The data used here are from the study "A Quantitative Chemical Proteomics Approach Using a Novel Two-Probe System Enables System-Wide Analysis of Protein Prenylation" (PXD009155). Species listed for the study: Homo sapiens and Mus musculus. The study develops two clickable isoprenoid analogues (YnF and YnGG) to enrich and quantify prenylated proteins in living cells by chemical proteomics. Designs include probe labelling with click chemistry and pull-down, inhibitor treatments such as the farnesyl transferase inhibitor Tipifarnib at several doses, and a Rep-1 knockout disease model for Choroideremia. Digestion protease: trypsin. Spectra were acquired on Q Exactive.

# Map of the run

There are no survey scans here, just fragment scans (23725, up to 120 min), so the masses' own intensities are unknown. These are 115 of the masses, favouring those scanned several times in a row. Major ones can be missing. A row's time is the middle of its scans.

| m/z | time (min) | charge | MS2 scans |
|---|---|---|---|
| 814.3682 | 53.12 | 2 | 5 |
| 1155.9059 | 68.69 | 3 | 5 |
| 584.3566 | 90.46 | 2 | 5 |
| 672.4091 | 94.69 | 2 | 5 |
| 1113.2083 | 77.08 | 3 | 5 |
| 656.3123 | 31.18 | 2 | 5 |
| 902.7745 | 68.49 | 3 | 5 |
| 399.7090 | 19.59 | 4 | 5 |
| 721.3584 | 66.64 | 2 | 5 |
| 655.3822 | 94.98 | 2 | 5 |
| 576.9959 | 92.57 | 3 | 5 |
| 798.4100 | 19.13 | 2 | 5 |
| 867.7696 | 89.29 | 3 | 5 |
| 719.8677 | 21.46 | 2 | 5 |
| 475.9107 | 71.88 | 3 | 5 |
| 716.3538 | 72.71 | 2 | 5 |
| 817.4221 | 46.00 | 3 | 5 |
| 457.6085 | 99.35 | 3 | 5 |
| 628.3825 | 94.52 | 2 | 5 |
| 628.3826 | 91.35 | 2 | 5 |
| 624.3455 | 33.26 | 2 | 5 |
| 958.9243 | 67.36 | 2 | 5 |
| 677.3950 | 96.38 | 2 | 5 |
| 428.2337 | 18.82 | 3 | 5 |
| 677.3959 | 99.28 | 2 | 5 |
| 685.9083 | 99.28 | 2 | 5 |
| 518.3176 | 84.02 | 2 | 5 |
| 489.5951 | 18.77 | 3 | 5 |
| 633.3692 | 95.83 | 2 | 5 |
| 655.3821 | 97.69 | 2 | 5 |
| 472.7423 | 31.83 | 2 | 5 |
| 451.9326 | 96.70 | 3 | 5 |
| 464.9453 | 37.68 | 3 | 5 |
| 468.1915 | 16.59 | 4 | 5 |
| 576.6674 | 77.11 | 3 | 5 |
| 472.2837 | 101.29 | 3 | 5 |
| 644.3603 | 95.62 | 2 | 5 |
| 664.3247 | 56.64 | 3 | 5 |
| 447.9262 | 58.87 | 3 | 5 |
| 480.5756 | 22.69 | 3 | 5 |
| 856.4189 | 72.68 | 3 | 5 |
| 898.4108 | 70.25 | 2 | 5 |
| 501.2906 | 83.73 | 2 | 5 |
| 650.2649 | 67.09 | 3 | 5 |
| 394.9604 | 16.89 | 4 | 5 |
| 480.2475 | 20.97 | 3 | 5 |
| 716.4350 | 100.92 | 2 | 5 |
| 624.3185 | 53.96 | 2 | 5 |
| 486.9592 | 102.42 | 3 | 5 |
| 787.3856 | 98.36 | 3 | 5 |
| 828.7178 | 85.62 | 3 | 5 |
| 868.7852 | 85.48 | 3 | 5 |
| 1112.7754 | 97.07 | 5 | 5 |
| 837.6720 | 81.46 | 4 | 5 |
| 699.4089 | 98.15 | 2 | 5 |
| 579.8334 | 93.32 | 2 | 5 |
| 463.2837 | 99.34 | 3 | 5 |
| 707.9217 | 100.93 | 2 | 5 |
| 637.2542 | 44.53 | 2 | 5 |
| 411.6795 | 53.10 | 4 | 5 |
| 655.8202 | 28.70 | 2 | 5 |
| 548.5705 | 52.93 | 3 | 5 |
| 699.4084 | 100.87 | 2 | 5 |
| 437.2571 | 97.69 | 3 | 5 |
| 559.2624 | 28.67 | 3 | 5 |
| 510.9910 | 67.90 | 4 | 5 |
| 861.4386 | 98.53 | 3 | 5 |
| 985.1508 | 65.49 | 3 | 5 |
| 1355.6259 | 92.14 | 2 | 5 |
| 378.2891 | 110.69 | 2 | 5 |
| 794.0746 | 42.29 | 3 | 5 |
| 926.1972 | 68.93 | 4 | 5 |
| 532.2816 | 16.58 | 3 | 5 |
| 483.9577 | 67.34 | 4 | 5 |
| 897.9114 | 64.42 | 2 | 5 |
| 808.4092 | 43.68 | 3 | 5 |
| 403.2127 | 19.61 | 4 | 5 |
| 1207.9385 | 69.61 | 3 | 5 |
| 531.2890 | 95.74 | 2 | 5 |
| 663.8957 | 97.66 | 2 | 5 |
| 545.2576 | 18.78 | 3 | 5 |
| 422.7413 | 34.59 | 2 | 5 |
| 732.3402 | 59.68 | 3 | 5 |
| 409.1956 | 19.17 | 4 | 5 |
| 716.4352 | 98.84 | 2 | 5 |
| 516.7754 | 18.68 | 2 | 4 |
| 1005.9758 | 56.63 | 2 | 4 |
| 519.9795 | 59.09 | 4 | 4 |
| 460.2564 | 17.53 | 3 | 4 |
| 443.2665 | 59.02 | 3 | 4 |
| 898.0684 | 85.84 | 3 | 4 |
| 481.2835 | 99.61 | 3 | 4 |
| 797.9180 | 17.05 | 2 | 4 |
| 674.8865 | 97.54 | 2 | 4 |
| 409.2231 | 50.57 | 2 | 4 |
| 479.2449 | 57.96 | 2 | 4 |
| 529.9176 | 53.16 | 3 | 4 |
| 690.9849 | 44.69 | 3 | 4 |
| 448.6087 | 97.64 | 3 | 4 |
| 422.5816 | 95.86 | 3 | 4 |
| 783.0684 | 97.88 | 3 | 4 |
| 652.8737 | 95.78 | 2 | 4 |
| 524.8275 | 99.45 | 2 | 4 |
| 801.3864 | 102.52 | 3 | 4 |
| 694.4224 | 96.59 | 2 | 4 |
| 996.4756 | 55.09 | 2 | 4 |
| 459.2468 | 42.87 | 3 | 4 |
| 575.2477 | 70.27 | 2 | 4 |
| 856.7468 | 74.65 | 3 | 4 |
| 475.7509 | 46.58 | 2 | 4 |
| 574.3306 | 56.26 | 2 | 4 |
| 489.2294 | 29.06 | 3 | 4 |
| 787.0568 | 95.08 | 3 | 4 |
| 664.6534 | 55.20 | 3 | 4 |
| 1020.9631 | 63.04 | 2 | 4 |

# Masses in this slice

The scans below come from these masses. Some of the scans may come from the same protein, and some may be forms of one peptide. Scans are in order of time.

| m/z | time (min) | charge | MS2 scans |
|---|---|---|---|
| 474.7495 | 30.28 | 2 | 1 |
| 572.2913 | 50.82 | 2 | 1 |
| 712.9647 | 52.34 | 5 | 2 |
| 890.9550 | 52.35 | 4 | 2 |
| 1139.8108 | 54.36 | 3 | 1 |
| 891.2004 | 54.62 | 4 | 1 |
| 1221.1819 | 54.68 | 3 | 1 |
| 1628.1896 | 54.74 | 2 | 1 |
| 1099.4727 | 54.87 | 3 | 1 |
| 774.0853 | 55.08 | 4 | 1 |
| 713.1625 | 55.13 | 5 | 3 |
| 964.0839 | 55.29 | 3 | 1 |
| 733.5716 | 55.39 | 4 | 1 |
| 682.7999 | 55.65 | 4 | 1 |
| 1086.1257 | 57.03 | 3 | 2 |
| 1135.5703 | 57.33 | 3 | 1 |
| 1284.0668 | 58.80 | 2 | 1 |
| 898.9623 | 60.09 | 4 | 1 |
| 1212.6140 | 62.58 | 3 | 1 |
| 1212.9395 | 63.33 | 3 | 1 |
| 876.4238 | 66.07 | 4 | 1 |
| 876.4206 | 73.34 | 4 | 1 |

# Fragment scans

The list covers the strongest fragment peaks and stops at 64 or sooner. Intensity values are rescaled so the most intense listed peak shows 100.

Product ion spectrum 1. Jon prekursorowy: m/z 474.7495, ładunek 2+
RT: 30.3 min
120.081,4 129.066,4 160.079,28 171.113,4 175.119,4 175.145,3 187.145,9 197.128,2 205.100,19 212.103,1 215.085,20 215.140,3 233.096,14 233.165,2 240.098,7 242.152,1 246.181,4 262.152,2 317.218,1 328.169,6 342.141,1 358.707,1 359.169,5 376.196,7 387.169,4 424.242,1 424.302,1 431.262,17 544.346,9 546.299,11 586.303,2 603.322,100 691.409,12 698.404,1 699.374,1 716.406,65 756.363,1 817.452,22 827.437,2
Sequences that fit:
1) MTIGAVNSR | very strong, 99%
Peaks accounted for: y6 603.322, y7 716.406, y8 817.452, b2-H2O 215.085, a2 205.100, b2 233.096, y5 546.299, internal TI-CO 187.145, y3 376.196, b3-H2O 328.169, y3-NH3 359.169, internal IG 171.113, internal GA 129.066, y1 175.119, internal TI 215.140, internal TI-H2O 197.128, y2 262.152, y7-NH3 699.374, y7²⁺ 358.707, internal IGA 242.152

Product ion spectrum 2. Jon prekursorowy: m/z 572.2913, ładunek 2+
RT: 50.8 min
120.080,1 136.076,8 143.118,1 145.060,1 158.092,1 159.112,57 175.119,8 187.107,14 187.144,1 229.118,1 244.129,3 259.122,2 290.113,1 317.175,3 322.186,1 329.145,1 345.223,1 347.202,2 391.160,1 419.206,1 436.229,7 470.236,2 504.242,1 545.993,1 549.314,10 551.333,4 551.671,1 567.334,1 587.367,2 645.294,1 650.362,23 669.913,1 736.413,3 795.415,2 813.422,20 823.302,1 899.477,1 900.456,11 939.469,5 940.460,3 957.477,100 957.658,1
Sequences that fit:
1) SVGSYTINFR | very strong, 99%
Peaks accounted for: y8 957.477, a2 159.112, y5 650.362, y6 813.422, b2 187.107, y7 900.456, y4 549.314, y1 175.119, Imm-Y 136.076, y3 436.229, y8-H2O 939.469, b3 244.129, y8-H2O²⁺ 470.236, y6-H2O 795.415, y2 322.186, Imm-F 120.080, y3-NH3 419.206, internal GS 145.060, y1-NH3 158.092

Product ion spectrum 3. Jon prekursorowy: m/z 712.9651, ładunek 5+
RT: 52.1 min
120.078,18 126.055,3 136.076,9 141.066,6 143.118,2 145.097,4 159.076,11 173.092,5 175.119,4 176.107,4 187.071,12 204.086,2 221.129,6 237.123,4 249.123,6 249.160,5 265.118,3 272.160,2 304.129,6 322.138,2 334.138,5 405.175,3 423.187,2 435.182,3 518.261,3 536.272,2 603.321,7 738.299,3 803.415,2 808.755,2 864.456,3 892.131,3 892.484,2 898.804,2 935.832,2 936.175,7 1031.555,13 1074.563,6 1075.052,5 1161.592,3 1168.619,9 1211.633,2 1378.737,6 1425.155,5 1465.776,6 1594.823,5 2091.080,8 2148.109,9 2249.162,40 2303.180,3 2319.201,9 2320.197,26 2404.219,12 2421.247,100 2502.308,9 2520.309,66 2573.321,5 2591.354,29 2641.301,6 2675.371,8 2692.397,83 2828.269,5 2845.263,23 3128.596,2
Sequences that fit:
1) GEFTGTYITAVTATS(-h2o)NEIKESPLHGTQNTINKR | weak, 50%
2) GEFTGTYITAVTATSNE(-h2o)IKESPLHGTQNTINKR | very weak, 35%
Localization is not certain.
Fragments explained for the leading candidate: y22 2421.247, y25 2692.397, y23 2520.309, y20 2249.162, y24 2591.354, y21 2320.197, y9 1031.555, y22-NH3 2404.219, b2 187.071, a2 159.076, y23-H2O 2502.308, Imm-Y 136.076, y10 1168.619, y19 2148.109, y25-NH3 2675.371, y19²⁺ 1074.563, internal GTY-H2O 304.129, internal FT-CO 221.129, internal FT 249.123, y13 1465.776, y24-H2O 2573.321, internal TA 173.092, b3 334.138, y14 1594.823, internal TY-CO 237.123, y1 175.119, internal TA-CO 145.097, y24³⁺ 864.456, y21-NH3 2303.180, internal TY 265.118, b4 435.182, internal GTY 322.138, y26³⁺ 935.832, internal TAV 272.160, internal TGTY 423.187

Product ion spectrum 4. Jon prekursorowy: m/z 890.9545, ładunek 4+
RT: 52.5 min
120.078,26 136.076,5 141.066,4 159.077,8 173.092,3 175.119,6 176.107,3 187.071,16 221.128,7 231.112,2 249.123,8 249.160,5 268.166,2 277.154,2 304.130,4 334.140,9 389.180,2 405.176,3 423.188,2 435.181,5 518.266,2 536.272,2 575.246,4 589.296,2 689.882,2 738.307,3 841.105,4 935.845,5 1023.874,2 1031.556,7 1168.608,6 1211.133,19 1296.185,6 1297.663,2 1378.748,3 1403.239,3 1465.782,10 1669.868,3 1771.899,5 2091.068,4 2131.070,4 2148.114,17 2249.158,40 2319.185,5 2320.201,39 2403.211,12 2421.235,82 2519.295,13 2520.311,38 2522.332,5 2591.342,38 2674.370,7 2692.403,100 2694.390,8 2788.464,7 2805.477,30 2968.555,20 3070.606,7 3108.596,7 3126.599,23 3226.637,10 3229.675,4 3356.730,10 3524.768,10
Sequences that fit:
1) GEFTGTYITAVTATS(-h2o)NEIKESPLHGTQNTINKR | very weak, 30%
2) GEFTGTYITAVTATSNE(-h2o)IKESPLHGTQNTINKR | very weak, 20%
3) GEFTGTYITAVTATSNEIKE(-h2o)SPLHGTQNTINKR | very weak, 20%
4) GEFTGTYITAVTAT(-h2o)SNEIKESPLHGTQNTINKR | very weak, 5%
Localization is not certain.
Fragments explained for the leading candidate: y25 2692.403, y22 2421.235, y20 2249.158, y21 2320.201, y24 2591.342, y23 2520.311, y26 2805.477, Imm-F 120.078, y29 3126.599, y27 2968.555, y22²⁺ 1211.133, y19 2148.114, b2 187.071, y22-H2O 2403.211, y13 1465.782, y31-H2O 3356.730, b3 334.140, a2 159.077, internal FT 249.123, y29-H2O 3108.596, y26-NH3 2788.464, internal FT-CO 221.128, y9 1031.556, y25-H2O 2674.370, y10 1168.608, y24²⁺ 1296.185, y1 175.119, Imm-Y 136.076, b4 435.181, y26³⁺ 935.845, internal YI-CO 249.160, y19-NH3 2131.070, b6-H2O 575.246, y26²⁺ 1403.239, internal TA 173.092, b7-H2O 738.307, y12 1378.748, internal TGTY 423.188, y12²⁺ 689.882, internal FT-H2O 231.112, y28³⁺ 1023.874, internal YI 277.154

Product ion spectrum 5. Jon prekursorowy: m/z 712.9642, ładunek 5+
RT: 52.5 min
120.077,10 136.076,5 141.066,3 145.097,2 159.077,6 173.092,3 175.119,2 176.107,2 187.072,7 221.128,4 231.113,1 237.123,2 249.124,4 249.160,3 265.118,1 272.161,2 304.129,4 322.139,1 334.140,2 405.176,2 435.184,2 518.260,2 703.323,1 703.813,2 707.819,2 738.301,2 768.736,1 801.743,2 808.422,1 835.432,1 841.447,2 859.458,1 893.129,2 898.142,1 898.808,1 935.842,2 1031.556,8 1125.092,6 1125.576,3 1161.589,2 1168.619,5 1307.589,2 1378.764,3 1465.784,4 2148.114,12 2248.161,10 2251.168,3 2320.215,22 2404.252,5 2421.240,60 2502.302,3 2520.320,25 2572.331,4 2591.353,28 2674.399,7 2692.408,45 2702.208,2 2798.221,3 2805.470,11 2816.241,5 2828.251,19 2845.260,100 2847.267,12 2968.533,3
Sequences that fit:
1) GEFTGTYITAVTATS(-h2o)NEIKESPLHGTQNTINKR | very weak, 30%
2) GEFTGTYITAVTATSNE(-h2o)IKESPLHGTQNTINKR | very weak, 20%
3) GEFTGTYITAVTATSNEIKE(-h2o)SPLHGTQNTINKR | very weak, 20%
4) GEFTGTYITAVTAT(-h2o)SNEIKESPLHGTQNTINKR | very weak, 10%
Localization is not certain.
Fragments explained for the leading candidate: y22 2421.240, y25 2692.408, y24 2591.353, y23 2520.320, y21 2320.215, y19 2148.114, y26 2805.470, y9 1031.556, b2 187.072, y25-H2O 2674.399, y20²⁺ 1125.092, a2 159.077, y22-NH3 2404.252, y10 1168.619, Imm-Y 136.076, y13 1465.784, internal GTY-H2O 304.129, internal FT 249.124, internal FT-CO 221.128, internal TA 173.092, y12 1378.764, y27 2968.533, y23-H2O 2502.302, y31³⁺ 1125.576, b3 334.140, internal TY-CO 237.123, y1 175.119, b7-H2O 738.301, internal TA-CO 145.097, y26³⁺ 935.842, internal TAV 272.161, b4 435.184, internal TY 265.118, internal FT-H2O 231.113, y25³⁺ 898.142, internal GTY 322.139

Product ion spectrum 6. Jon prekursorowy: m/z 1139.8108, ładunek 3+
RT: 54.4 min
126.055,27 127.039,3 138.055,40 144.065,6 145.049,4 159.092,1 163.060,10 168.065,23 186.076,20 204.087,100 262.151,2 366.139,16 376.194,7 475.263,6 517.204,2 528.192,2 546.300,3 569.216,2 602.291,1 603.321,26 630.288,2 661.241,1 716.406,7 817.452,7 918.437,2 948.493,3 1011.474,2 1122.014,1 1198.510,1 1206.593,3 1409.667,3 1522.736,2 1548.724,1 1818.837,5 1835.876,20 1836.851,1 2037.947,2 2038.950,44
Sequences that fit:
1) WTNDLGSN(HexNAc3Hex6)MTIGAVNSR | strong, 90%
Peaks accounted for: oxonium HexNAc 204.087, Y1 2038.950, oxonium HexNAc fragment 138.055, y6 603.321, oxonium HexNAc-2H2O 168.065, oxonium HexNAc-H2O 186.076, Y0 1835.876, oxonium HexHexNAc 366.139, y7 716.406, y3 376.194, y8 817.452, oxonium HexNAc fragment 144.065, y4 475.263, y12 1206.593, y9 948.493, y5 546.300, b4 517.204, oxonium Hex2HexNAc 528.192, b5 630.288, y2 262.151, Y0²⁺ 918.437, Imm-W 159.092, a5 602.291

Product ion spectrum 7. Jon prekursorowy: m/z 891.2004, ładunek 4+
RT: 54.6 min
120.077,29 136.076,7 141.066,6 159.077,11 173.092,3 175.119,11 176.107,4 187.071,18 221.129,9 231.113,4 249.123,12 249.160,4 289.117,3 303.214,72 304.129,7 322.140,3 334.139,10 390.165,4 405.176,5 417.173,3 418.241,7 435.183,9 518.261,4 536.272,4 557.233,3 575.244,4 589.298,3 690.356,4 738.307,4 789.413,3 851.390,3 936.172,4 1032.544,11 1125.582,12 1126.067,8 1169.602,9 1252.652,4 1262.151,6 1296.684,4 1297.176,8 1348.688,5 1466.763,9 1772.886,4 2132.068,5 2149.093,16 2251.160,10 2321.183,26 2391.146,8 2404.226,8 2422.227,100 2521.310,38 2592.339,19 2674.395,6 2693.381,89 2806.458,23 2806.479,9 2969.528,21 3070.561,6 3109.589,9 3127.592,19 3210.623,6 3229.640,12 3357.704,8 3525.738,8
Sequences that fit:
1) GEFTGTYITAVTATSNEIKESPLHGTQNTIN(-nh3)KR | very weak, 25%
2) GEFTGTYITAVTATSNEIKESPLHGTQN(-nh3)TINKR | very weak, 25%
3) GEFTGTYITAVTATSNEIKESPLHGTQ(-nh3)NTINKR | very weak, 15%
4) GEFTGTYITAVTATSN(-nh3)EIKESPLHGTQNTINKR | very weak, 5%
Localization is not certain.
Fragments explained for the leading candidate: y22 2422.227, y25 2693.381, y2 303.214, y23 2521.310, y21 2321.183, y27 2969.528, y29 3127.592, y24 2592.339, b2 187.071, y19 2149.093, y20²⁺ 1125.582, internal FT 249.123, y1 175.119, a2 159.077, b3 334.139, internal FT-CO 221.129, y29-H2O 3109.589, b4 435.183, y26 2806.479, y22-H2O 2404.226, y24²⁺ isotope 1297.176, y31-H2O 3357.704, Imm-Y 136.076, internal GTY-H2O 304.129, y28 3070.561, y30-H2O 3210.623, y19-NH3 2132.068, y24²⁺ 1296.684, b6-H2O 575.244, y26³⁺ 936.172, b7-H2O 738.307, y23-NH3²⁺ 1252.652, internal FT-H2O 231.113, internal TA 173.092, b8-H2O 851.390, y14²⁺ 789.413, internal GTY 322.140, b4-H2O 417.173

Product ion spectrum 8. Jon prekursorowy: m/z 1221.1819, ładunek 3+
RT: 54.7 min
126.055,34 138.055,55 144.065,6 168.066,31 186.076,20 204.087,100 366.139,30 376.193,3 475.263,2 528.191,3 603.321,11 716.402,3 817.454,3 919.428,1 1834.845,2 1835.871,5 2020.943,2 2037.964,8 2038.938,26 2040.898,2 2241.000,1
Sequences that fit:
1) WTNDLGSN(HexNAc5Hex5)MTIGAVNSR | strong, 90%
Peaks accounted for: oxonium HexNAc 204.087, oxonium HexNAc fragment 138.055, oxonium HexNAc-2H2O 168.066, oxonium HexHexNAc 366.139, Y1 2038.938, oxonium HexNAc-H2O 186.076, y6 603.321, oxonium HexNAc fragment 144.065, Y0 1835.871, y8 817.454, oxonium Hex2HexNAc 528.191, y3 376.193, y7 716.402, y4 475.263

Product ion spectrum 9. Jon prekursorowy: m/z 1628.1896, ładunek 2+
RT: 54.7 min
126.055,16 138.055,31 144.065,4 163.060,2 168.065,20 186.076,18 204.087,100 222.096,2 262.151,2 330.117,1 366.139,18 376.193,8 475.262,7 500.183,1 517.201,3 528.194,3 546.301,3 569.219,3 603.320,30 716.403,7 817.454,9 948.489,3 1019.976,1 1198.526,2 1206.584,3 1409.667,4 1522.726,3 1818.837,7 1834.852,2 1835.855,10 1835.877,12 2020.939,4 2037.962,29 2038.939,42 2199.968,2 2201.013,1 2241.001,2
Sequences that fit:
1) WTNDLGSN(HexNAc3Hex5)MTIGAVNSR | strong, 90%
Peaks accounted for: oxonium HexNAc 204.087, Y1 2038.939, oxonium HexNAc fragment 138.055, y6 603.320, oxonium HexNAc-2H2O 168.065, oxonium HexNAc-H2O 186.076, oxonium HexHexNAc 366.139, Y0 1835.877, y8 817.454, y3 376.193, y7 716.403, y4 475.262, oxonium HexNAc fragment 144.065, y5 546.301, y12 1206.584, y9 948.489, b4 517.201, oxonium Hex2HexNAc 528.194, y2 262.151, Y1²⁺ 1019.976, b4-NH3 500.183

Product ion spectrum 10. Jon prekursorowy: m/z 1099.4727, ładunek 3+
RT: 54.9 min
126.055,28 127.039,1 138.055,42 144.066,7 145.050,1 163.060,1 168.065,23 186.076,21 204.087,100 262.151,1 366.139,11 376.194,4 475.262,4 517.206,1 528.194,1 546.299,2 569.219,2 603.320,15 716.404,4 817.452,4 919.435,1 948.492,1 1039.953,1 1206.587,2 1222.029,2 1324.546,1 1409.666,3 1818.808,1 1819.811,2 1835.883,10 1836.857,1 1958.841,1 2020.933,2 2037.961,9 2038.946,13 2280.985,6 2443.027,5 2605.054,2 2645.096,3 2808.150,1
Sequences that fit:
1) WTNDLGSN(HexNAc4Hex4)MTIGAVNSR | strong, 90%
Peaks accounted for: oxonium HexNAc 204.087, oxonium HexNAc fragment 138.055, oxonium HexNAc-2H2O 168.065, oxonium HexNAc-H2O 186.076, y6 603.320, Y1 2038.946, oxonium HexHexNAc 366.139, Y0 1835.883, oxonium HexNAc fragment 144.066, y3 376.194, y8 817.452, y7 716.404, y4 475.262, y12 1206.587, y5 546.299, y9 948.492, y2 262.151, oxonium Hex2HexNAc 528.194, b4 517.206

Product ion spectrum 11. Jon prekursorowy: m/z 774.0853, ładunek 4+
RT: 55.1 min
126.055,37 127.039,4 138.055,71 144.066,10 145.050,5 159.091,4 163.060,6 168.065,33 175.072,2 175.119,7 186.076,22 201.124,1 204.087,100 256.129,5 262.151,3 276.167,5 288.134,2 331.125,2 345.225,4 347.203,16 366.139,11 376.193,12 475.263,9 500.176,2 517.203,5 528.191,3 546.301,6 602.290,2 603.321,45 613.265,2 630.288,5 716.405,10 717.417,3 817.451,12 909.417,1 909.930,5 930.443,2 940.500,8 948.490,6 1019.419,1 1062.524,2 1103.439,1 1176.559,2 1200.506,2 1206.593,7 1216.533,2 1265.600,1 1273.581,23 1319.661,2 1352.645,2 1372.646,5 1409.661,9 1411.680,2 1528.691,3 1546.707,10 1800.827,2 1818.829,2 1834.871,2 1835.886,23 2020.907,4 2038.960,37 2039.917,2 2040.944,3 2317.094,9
Sequences that fit:
1) WTNDLGSN(HexNAc3Hex4)MTIGAVNSR | strong, 90%
Peaks accounted for: oxonium HexNAc 204.087, oxonium HexNAc fragment 138.055, y6 603.321, Y1 2038.960, oxonium HexNAc-2H2O 168.065, Y0 1835.886, oxonium HexNAc-H2O 186.076, y8 817.451, y3 376.193, oxonium HexHexNAc 366.139, y7 716.405, oxonium HexNAc fragment 144.066, y4 475.263, y12 1206.593, y1 175.119, y9 948.490, y5 546.301, b5 630.288, b4 517.203, Imm-W 159.091, oxonium Hex2HexNAc 528.191, y2 262.151, b2 288.134, a5 602.290, b11-NH3 1216.533, y13 1319.661, b4-NH3 500.176, b5-NH3 613.265, internal TND 331.125, b9 1019.419, b10-NH3 1103.439

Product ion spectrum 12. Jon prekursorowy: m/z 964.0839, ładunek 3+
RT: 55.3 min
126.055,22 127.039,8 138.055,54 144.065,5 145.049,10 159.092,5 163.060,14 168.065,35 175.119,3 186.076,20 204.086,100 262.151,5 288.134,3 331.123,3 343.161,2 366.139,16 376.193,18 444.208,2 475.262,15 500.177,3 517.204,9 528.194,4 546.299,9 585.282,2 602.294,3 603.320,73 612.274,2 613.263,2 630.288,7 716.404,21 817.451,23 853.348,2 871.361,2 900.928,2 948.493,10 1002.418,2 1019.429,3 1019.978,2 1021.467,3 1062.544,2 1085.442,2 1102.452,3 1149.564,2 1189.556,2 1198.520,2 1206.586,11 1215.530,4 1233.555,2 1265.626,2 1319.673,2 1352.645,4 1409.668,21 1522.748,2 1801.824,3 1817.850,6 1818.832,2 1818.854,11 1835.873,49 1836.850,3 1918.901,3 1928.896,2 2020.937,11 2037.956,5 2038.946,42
Sequences that fit:
1) WTNDLGSN(HexNAc2Hex4)MTIGAVNSR | strong, 90%
Peaks accounted for: oxonium HexNAc 204.086, y6 603.320, oxonium HexNAc fragment 138.055, Y0 1835.873, Y1 2038.946, oxonium HexNAc-2H2O 168.065, y8 817.451, y7 716.404, oxonium HexNAc-H2O 186.076, y3 376.193, oxonium HexHexNAc 366.139, y4 475.262, y12 1206.586, y9 948.493, y5 546.299, b4 517.204, b5 630.288, Imm-W 159.092, oxonium HexNAc fragment 144.065, y2 262.151, oxonium Hex2HexNAc 528.194, b4-NH3 500.177, b2 288.134, b9 1019.429, a5 602.294, internal TND 331.123, y1 175.119, b10-H2O 1102.452, b5-NH3 613.263, y11 1149.564, b11 1233.555, b5-H2O 612.274, b8-NH3 871.361, internal TNDL 444.208, Y1²⁺ 1019.978, y10 1062.544, y13 1319.673, y12-NH3 1189.556, internal NDL 343.161

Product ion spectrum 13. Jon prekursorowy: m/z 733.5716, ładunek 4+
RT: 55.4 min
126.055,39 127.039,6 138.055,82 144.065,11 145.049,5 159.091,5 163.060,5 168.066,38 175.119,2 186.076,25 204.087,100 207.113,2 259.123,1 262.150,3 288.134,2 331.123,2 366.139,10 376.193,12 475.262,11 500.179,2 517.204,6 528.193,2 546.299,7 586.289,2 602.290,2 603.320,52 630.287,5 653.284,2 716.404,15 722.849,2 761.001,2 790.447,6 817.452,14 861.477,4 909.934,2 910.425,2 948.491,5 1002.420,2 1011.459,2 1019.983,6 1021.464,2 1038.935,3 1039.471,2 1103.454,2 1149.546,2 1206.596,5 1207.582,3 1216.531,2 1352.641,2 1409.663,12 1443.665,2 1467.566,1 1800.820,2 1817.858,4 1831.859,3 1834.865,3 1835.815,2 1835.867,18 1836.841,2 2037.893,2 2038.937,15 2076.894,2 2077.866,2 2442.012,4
Sequences that fit:
1) WTNDLGSN(HexNAc3Hex3)MTIGAVNSR | strong, 90%
Peaks accounted for: oxonium HexNAc 204.087, oxonium HexNAc fragment 138.055, y6 603.320, oxonium HexNAc-2H2O 168.066, oxonium HexNAc-H2O 186.076, Y0 1835.867, Y1 2038.937, y7 716.404, y8 817.452, y3 376.193, y4 475.262, oxonium HexNAc fragment 144.065, oxonium HexHexNAc 366.139, y5 546.299, Y1²⁺ 1019.983, b4 517.204, Imm-W 159.091, y12 1206.596, y9 948.491, b5 630.287, y2 262.150, oxonium Hex2HexNAc 528.193, y1 175.119, b4-NH3 500.179, b14-NH3 1443.665, b2 288.134, b11-NH3 1216.531, a5 602.290, internal TND 331.123, b10-NH3 1103.454, y6-NH3 586.289

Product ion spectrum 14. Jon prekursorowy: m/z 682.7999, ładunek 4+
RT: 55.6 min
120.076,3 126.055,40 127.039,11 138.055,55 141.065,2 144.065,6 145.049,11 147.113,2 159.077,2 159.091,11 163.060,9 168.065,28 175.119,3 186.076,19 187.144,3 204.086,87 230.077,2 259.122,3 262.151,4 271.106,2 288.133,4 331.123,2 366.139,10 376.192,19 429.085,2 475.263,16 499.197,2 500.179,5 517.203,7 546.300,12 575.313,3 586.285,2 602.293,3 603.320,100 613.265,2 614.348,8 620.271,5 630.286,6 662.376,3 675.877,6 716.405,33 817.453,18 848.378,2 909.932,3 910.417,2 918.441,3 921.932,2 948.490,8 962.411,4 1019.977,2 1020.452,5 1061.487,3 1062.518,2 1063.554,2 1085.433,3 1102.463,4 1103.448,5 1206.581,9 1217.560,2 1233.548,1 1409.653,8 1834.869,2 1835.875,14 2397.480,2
Sequences that fit:
1) WTNDLGSN(HexNAc2Hex3)MTIGAVNSR | strong, 90%
Peaks accounted for: y6 603.320, oxonium HexNAc 204.086, oxonium HexNAc fragment 138.055, y7 716.405, oxonium HexNAc-2H2O 168.065, y3 376.192, oxonium HexNAc-H2O 186.076, y8 817.453, y4 475.263, Y0 1835.875, y5 546.300, Imm-W 159.091, oxonium HexHexNAc 366.139, y12 1206.581, y9 948.490, b4 517.203, b5 630.286, oxonium HexNAc fragment 144.065, b10-NH3 1103.448, b4-NH3 500.179, b2 288.133, b10-H2O 1102.463, y2 262.151, y1 175.119, Y0²⁺ 918.441, a5 602.293, y10 1062.518, internal TND 331.123, internal ND 230.077, b5-NH3 613.265, y6-NH3 586.285, Y1²⁺ 1019.977, b4-H2O 499.197, b11 1233.548

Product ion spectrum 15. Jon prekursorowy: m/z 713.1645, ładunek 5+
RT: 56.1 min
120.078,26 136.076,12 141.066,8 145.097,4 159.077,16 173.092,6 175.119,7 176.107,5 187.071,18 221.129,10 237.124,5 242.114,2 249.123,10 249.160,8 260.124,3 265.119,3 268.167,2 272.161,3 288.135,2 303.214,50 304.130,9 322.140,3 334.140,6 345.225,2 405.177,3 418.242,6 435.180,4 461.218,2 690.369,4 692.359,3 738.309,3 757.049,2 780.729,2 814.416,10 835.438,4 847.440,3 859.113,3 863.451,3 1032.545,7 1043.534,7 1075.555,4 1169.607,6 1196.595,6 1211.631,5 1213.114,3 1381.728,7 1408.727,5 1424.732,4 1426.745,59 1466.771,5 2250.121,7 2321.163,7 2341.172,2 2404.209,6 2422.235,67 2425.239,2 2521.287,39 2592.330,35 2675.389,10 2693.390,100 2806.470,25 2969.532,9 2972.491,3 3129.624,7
Sequences that fit:
1) GEFTGTYITAVTATSN(-nh3)EIKESPLHGTQNTINKR | very weak, 10%
2) GEFTGTYITAVTATSNEIKESPLHGTQNTIN(-nh3)KR | very weak, 10%
3) GEFTGTYITAVTATSNEIKESPLHGTQN(-nh3)TINKR | very weak, 10%
4) GEFTGTYITAVTATSNEIKESPLHGTQ(-nh3)NTINKR | very weak, 5%
Localization is not certain.
Fragments explained for the leading candidate: y25 2693.390, y22 2422.235, y2 303.214, y23 2521.287, y24 2592.330, Imm-F 120.078, y26 2806.470, b2 187.071, a2 159.077, Imm-Y 136.076, internal FT-CO 221.129, internal FT 249.123, y25-H2O 2675.389, y27 2969.532, internal GTY-H2O 304.130, y20 2250.121, y1 175.119, y21 2321.163, b3 334.140, internal TA 173.092, y22-H2O 2404.209, internal TY-CO 237.124, y22²⁺ 1211.631, internal TA-CO 145.097, internal TAV 272.161, internal TGT 260.124, internal GTY 322.140, internal TY 265.119, b7-H2O 738.309, internal TGT-H2O 242.114

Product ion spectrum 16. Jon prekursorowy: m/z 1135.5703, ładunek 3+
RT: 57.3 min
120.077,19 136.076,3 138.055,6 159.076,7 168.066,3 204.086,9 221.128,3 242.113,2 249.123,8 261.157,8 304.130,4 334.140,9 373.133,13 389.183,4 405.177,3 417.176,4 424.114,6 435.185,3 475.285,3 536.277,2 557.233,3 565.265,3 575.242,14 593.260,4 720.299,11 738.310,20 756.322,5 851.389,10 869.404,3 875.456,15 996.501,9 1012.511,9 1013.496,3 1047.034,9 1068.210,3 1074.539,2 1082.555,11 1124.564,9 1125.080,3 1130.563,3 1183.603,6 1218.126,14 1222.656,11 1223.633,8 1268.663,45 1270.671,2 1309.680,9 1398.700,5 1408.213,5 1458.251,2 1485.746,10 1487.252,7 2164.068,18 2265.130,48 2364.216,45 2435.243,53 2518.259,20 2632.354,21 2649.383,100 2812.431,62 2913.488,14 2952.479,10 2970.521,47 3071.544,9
Sequences that fit:
1) GEFTGTYITAVTATS(-h2o)NEIKESPLHGTQNTINK | very weak, 35%
2) GEFTGTYITAVTATSNE(-h2o)IKESPLHGTQNTINK | very weak, 25%
3) GEFTGTYITAVTATSNEIKE(-h2o)SPLHGTQNTINK | very weak, 25%
Localization is not certain.
Fragments explained for the leading candidate: y25 2649.383, y26 2812.431, y23 2435.243, y21 2265.130, y28 2970.521, y22 2364.216, y24²⁺ 1268.663, y25-NH3 2632.354, b7-H2O 738.310, y24-H2O 2518.259, y20 2164.068, y8 875.456, y27 2913.488, b6-H2O 575.242, y23²⁺ 1218.126, y20²⁺ 1082.555, y11 1222.656, y28²⁺ 1485.746, y28-H2O 2952.479, b8-H2O 851.389, y18²⁺ 996.501, y21-NH3²⁺ 1124.564, y29 3071.544, y19²⁺ 1047.034, b3 334.140, y9 1012.511, y12 1309.680, y2 261.157, internal FT 249.123, a2 159.076, b7 756.322, b4-H2O 417.176, b6 593.260, Imm-Y 136.076, internal FT-CO 221.128, b8 869.404, y4 475.285, b4 435.185, internal ATS(-h2o) 242.113

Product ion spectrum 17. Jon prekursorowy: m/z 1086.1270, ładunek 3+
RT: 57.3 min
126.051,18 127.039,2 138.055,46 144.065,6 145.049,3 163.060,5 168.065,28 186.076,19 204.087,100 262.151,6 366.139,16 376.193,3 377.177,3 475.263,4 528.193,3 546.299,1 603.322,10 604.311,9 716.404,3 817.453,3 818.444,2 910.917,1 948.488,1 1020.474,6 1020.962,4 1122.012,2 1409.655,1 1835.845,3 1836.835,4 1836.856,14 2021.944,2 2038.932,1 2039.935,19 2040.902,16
Sequences that fit: unknown

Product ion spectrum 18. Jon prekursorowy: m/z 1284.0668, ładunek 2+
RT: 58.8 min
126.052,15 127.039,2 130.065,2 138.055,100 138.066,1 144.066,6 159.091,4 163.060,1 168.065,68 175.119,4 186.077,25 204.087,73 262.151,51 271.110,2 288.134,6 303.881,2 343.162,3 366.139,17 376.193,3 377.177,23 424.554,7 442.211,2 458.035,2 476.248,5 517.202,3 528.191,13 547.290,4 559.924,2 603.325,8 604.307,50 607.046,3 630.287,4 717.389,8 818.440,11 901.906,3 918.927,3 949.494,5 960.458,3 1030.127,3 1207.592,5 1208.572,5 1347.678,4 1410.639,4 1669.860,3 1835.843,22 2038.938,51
Sequences that fit: no confident match

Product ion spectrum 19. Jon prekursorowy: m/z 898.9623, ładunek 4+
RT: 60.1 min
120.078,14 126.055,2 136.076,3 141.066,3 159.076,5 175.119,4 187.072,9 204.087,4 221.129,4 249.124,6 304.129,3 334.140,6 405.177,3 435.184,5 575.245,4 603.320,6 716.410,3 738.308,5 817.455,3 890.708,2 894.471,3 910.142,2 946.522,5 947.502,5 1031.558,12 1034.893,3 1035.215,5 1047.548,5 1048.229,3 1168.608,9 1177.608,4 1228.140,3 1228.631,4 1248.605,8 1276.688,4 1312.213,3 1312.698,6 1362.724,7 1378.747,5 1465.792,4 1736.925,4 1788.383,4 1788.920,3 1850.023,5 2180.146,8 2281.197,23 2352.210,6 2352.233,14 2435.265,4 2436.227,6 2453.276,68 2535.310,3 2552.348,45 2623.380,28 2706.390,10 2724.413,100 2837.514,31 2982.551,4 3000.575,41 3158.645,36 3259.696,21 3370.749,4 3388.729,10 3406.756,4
Sequences that fit:
1) GEFTGTYITAVTATSNEIK(me)ESPLHGTQNTINKR | weak, 60%
2) GEFTGTYITAVTATSNEIKE(me)SPLHGTQNTINKR | very weak, 25%
Localization is not certain.
Fragments explained for the leading candidate: y25 2724.413, y22 2453.276, y23 2552.348, y27 3000.575, y29 3158.645, y26 2837.514, y24 2623.380, y20 2281.197, y30 3259.696, y21 2352.233, y9 1031.558, y31-H2O 3388.729, y25-H2O 2706.390, b2 187.072, y10 1168.608, y19 2180.146, y25²⁺ 1362.724, b3 334.140, internal FT 249.124, y22-NH3 2436.227, y26³⁺ 946.522, y12 1378.747, b4 435.184, y16 1850.023, a2 159.076, b7-H2O 738.308, y1 175.119, b6-H2O 575.245, y13 1465.792, y23²⁺ 1276.688, y27-H2O 2982.551, y22-H2O 2435.265, internal FT-CO 221.129, y15 1736.925, y31 3406.756, Imm-Y 136.076, p-H2O⁴⁺ 894.471, y23-NH3 2535.310

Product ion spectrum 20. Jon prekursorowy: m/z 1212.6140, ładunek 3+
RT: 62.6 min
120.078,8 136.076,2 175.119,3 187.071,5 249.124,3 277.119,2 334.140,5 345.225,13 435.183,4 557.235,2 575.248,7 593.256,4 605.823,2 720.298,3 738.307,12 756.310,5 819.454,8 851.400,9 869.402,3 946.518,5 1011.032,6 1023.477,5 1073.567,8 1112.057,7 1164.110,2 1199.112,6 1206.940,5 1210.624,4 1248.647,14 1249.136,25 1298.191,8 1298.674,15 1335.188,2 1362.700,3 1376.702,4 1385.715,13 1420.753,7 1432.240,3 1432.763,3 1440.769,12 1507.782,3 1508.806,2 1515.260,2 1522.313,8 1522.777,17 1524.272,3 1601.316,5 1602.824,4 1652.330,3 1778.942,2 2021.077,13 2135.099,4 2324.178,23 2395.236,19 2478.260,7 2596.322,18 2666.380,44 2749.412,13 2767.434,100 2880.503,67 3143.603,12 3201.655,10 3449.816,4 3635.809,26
Sequences that fit:
1) GEFTGTYITAVTATSNEIKESPLH(cam)GTQNTINKR | very weak, 15%
2) GEFTGTYITAVTATSNEIKESPLHGTQNTINK(cam)R | very weak, 10%
3) GEFTGTYITAVTATSNEIK(cam)ESPLHGTQNTINKR | very weak, 5%
Localization is not certain.
Fragments explained for the leading candidate: y25 2767.434, y26 2880.503, y24 2666.380, p 3635.809, y20 2324.178, y21 2395.236, y22²⁺ 1248.647, y25-H2O 2749.412, y26²⁺ 1440.769, b7-H2O 738.307, y29 3201.655, b8-H2O 851.400, y23²⁺ 1298.191, y27²⁺ 1522.313, y22-H2O 2478.260, y19²⁺ 1112.057, b6-H2O 575.248, b3 334.140, b7 756.310, p-NH3³⁺ 1206.940, b10-H2O 1023.477, b2 187.071, y29²⁺ 1601.316, b6 593.256, b4 435.183, y31 3449.816, y1 175.119, y26-NH3²⁺ 1432.240, internal FT 249.124, b8 869.402, Imm-Y 136.076, internal EF 277.119

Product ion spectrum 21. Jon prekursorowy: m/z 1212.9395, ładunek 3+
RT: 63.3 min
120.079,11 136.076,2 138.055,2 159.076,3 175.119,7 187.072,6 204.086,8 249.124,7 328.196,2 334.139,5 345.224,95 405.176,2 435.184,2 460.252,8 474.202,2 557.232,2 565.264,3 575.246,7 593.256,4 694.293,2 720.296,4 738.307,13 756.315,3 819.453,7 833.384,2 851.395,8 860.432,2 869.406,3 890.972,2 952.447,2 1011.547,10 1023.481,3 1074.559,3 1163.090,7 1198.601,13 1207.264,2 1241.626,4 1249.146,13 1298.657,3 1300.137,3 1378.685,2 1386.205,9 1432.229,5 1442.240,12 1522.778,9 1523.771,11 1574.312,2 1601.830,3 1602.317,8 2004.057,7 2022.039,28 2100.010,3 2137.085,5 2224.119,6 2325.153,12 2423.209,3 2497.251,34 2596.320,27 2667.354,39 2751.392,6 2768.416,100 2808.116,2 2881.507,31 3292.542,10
Sequences that fit:
1) GEFTGTYITAVTATSNEIKESPLHGTQNTINK(cm)R | weak, 55%
Peaks accounted for: y25 2768.416, y24 2667.354, y22 2497.251, y26 2881.507, y23 2596.320, b7-H2O 738.307, y22²⁺ 1249.146, y21²⁺ 1198.601, y20 2325.153, Imm-F 120.079, y13 1523.771, y27²⁺ 1522.778, b8-H2O 851.395, internal FT 249.124, y20²⁺ 1163.090, b6-H2O 575.246, y1 175.119, y25-NH3 2751.392, y19 2224.119, b2 187.072, b3 334.139, y18 2137.085, y26-H2O²⁺ 1432.229, b12 1241.626, b6 593.256, a2 159.076, y23²⁺ 1298.657, y29²⁺ 1601.830, b10-H2O 1023.481, b8 869.406, a6 565.264, b7 756.315, p-NH3³⁺ 1207.264, b9-H2O 952.447, Imm-Y 136.076, b4 435.184, b5-H2O 474.202, y15²⁺ 890.972

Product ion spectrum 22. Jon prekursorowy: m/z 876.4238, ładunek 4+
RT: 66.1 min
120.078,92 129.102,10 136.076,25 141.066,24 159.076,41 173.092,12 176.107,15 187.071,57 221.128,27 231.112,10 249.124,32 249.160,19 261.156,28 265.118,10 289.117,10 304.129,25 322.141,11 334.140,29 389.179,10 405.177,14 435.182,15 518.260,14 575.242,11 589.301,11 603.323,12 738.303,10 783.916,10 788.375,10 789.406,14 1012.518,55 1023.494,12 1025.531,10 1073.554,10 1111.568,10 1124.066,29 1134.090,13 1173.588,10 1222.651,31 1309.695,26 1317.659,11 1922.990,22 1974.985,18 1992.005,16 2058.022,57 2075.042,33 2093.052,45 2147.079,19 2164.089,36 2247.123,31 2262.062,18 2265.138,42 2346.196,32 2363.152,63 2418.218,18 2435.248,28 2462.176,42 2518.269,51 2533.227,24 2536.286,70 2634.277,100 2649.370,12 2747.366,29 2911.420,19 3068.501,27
Sequences that fit:
1) GEFTGTYITAVTATS(ph)NEIKESPLHGTQNTINK | moderate, 65%
2) GEFTGTYITAVTAT(ph)SNEIKESPLHGTQNTINK | very weak, 15%
3) GEFTGTYITAVT(ph)ATSNEIKESPLHGTQNTINK | very weak, 10%
Localization is not certain.
Fragments explained for the leading candidate: y24 2634.277, y24-H3PO4 2536.286, y21 2363.152, b2 187.071, y9 1012.518, y19-H3PO4 2093.052, y21-H3PO4 2265.138, y22 2462.176, a2 159.076, y20-H3PO4 2164.089, internal FT 249.124, y11 1222.651, b3 334.140, y25 2747.366, y23-H3PO4 2435.248, y2 261.156, internal FT-CO 221.128, y28 3068.501, y12 1309.695, Imm-Y 136.076, internal GTY-H2O 304.129, y23 2533.227, y17 1922.990, y20 2262.062, y18-H3PO4 1992.005, b4 435.182, y28³⁺ 1023.494, y11-NH3²⁺ 603.323, y25-H3PO4 2649.370, internal TA 173.092, y24²⁺ 1317.659, b6-H2O 575.242, internal GTY 322.141, y1-H2O 129.102, y14²⁺ 783.916, y21³⁺ 788.375, internal FT-H2O 231.112, internal TY 265.118, b7-H2O 738.303

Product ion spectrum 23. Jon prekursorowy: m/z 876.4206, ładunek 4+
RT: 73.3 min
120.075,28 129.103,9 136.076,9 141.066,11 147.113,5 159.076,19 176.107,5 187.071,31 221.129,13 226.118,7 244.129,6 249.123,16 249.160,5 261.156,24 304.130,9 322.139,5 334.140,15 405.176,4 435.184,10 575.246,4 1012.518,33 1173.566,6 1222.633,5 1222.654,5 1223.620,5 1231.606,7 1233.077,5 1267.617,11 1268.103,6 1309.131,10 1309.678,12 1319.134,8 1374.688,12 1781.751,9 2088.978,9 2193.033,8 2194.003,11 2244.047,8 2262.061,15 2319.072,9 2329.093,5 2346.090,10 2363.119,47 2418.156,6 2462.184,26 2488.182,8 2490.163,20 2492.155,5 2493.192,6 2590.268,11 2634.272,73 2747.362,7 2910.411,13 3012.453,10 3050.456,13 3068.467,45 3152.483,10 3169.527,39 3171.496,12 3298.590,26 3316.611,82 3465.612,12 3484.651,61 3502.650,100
Sequences that fit:
1) GEFTGTY(ph)ITAVTATSNEIKESPLHGTQNTINK | very weak, 30%
2) GEFTGTYITAVTATS(ph)NEIKESPLHGTQNTINK | very weak, 15%
3) GEFTGTYITAVT(ph)ATSNEIKESPLHGTQNTINK | very weak, 10%
4) GEFTGTYITAVTAT(ph)SNEIKESPLHGTQNTINK | very weak, 10%
Localization is not certain.
Fragments explained for the leading candidate: y30 3316.611, y29 3169.527, y9 1012.518, b2 187.071, y30-H2O 3298.590, y2 261.156, a2 159.076, b3 334.140, y26 2910.411, y12 1309.678, b20 2194.003, b4 435.184, y1-H2O 129.103, Imm-Y 136.076, y2-NH3 244.129, y11 1222.654, y1 147.113, b6-H2O 575.246

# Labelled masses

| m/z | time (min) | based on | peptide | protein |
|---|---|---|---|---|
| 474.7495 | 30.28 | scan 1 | MTIGAVNSR | AVD of Gallus gallus, a contaminant |
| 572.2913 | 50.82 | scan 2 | SVGSYTINFR | ZC3HAV1 |
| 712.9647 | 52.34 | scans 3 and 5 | GEFTGTYITAVTATS(-h2o)NEIKESPLHGTQNTINKR (site uncertain) | AVD of Gallus gallus, a contaminant |
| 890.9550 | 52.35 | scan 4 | GEFTGTYITAVTATS(-h2o)NEIKESPLHGTQNTINKR (only a guess) | AVD of Gallus gallus, a contaminant, if the peptide is right |
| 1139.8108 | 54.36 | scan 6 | WTNDLGSN(HexNAc3Hex6)MTIGAVNSR | AVD of Gallus gallus, a contaminant |
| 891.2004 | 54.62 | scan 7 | GEFTGTYITAVTATSNEIKESPLHGTQNTIN(-nh3)KR (only a guess) | AVD of Gallus gallus, a contaminant, if the peptide is right |
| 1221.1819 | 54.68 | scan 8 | WTNDLGSN(HexNAc5Hex5)MTIGAVNSR | AVD of Gallus gallus, a contaminant |
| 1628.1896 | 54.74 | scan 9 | WTNDLGSN(HexNAc3Hex5)MTIGAVNSR | AVD of Gallus gallus, a contaminant |
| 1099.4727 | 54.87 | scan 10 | WTNDLGSN(HexNAc4Hex4)MTIGAVNSR | AVD of Gallus gallus, a contaminant |
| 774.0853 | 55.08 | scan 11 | WTNDLGSN(HexNAc3Hex4)MTIGAVNSR | AVD of Gallus gallus, a contaminant |
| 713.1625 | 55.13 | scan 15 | GEFTGTYITAVTATSN(-nh3)EIKESPLHGTQNTINKR (only a guess) | AVD of Gallus gallus, a contaminant, if the peptide is right |
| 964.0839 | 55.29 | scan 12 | WTNDLGSN(HexNAc2Hex4)MTIGAVNSR | AVD of Gallus gallus, a contaminant |
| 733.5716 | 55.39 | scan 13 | WTNDLGSN(HexNAc3Hex3)MTIGAVNSR | AVD of Gallus gallus, a contaminant |
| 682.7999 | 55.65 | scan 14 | WTNDLGSN(HexNAc2Hex3)MTIGAVNSR | AVD of Gallus gallus, a contaminant |
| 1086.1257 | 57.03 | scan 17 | unassigned | - |
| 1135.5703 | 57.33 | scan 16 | GEFTGTYITAVTATS(-h2o)NEIKESPLHGTQNTINK (site uncertain) | AVD of Gallus gallus, a contaminant |
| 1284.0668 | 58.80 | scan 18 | unassigned | - |
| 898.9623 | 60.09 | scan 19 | GEFTGTYITAVTATSNEIK(me)ESPLHGTQNTINKR (site uncertain) | AVD of Gallus gallus, a contaminant |
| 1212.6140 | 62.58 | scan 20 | GEFTGTYITAVTATSNEIKESPLH(cam)GTQNTINKR (only a guess) | AVD of Gallus gallus, a contaminant, if the peptide is right |
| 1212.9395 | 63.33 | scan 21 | GEFTGTYITAVTATSNEIKESPLHGTQNTINK(cm)R (uncertain) | AVD of Gallus gallus, a contaminant, if the peptide is right |
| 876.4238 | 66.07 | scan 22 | GEFTGTYITAVTATS(ph)NEIKESPLHGTQNTINK (site uncertain) | AVD of Gallus gallus, a contaminant |
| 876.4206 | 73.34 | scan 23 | GEFTGTY(ph)ITAVTATSNEIKESPLHGTQNTINK (only a guess) | AVD of Gallus gallus, a contaminant, if the peptide is right |

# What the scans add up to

- Scans 1, 3, 5, 6, 8, 9, 10, 11, 12, 13, 14, 16, 19 and 22: 4 peptides of Avidin (AVD, P02701, Gallus gallus), a common contaminant. These scans cover residues 34-83 of its 152 residues. Scans 4, 7, 15, 20, 21 and 23 may belong here too.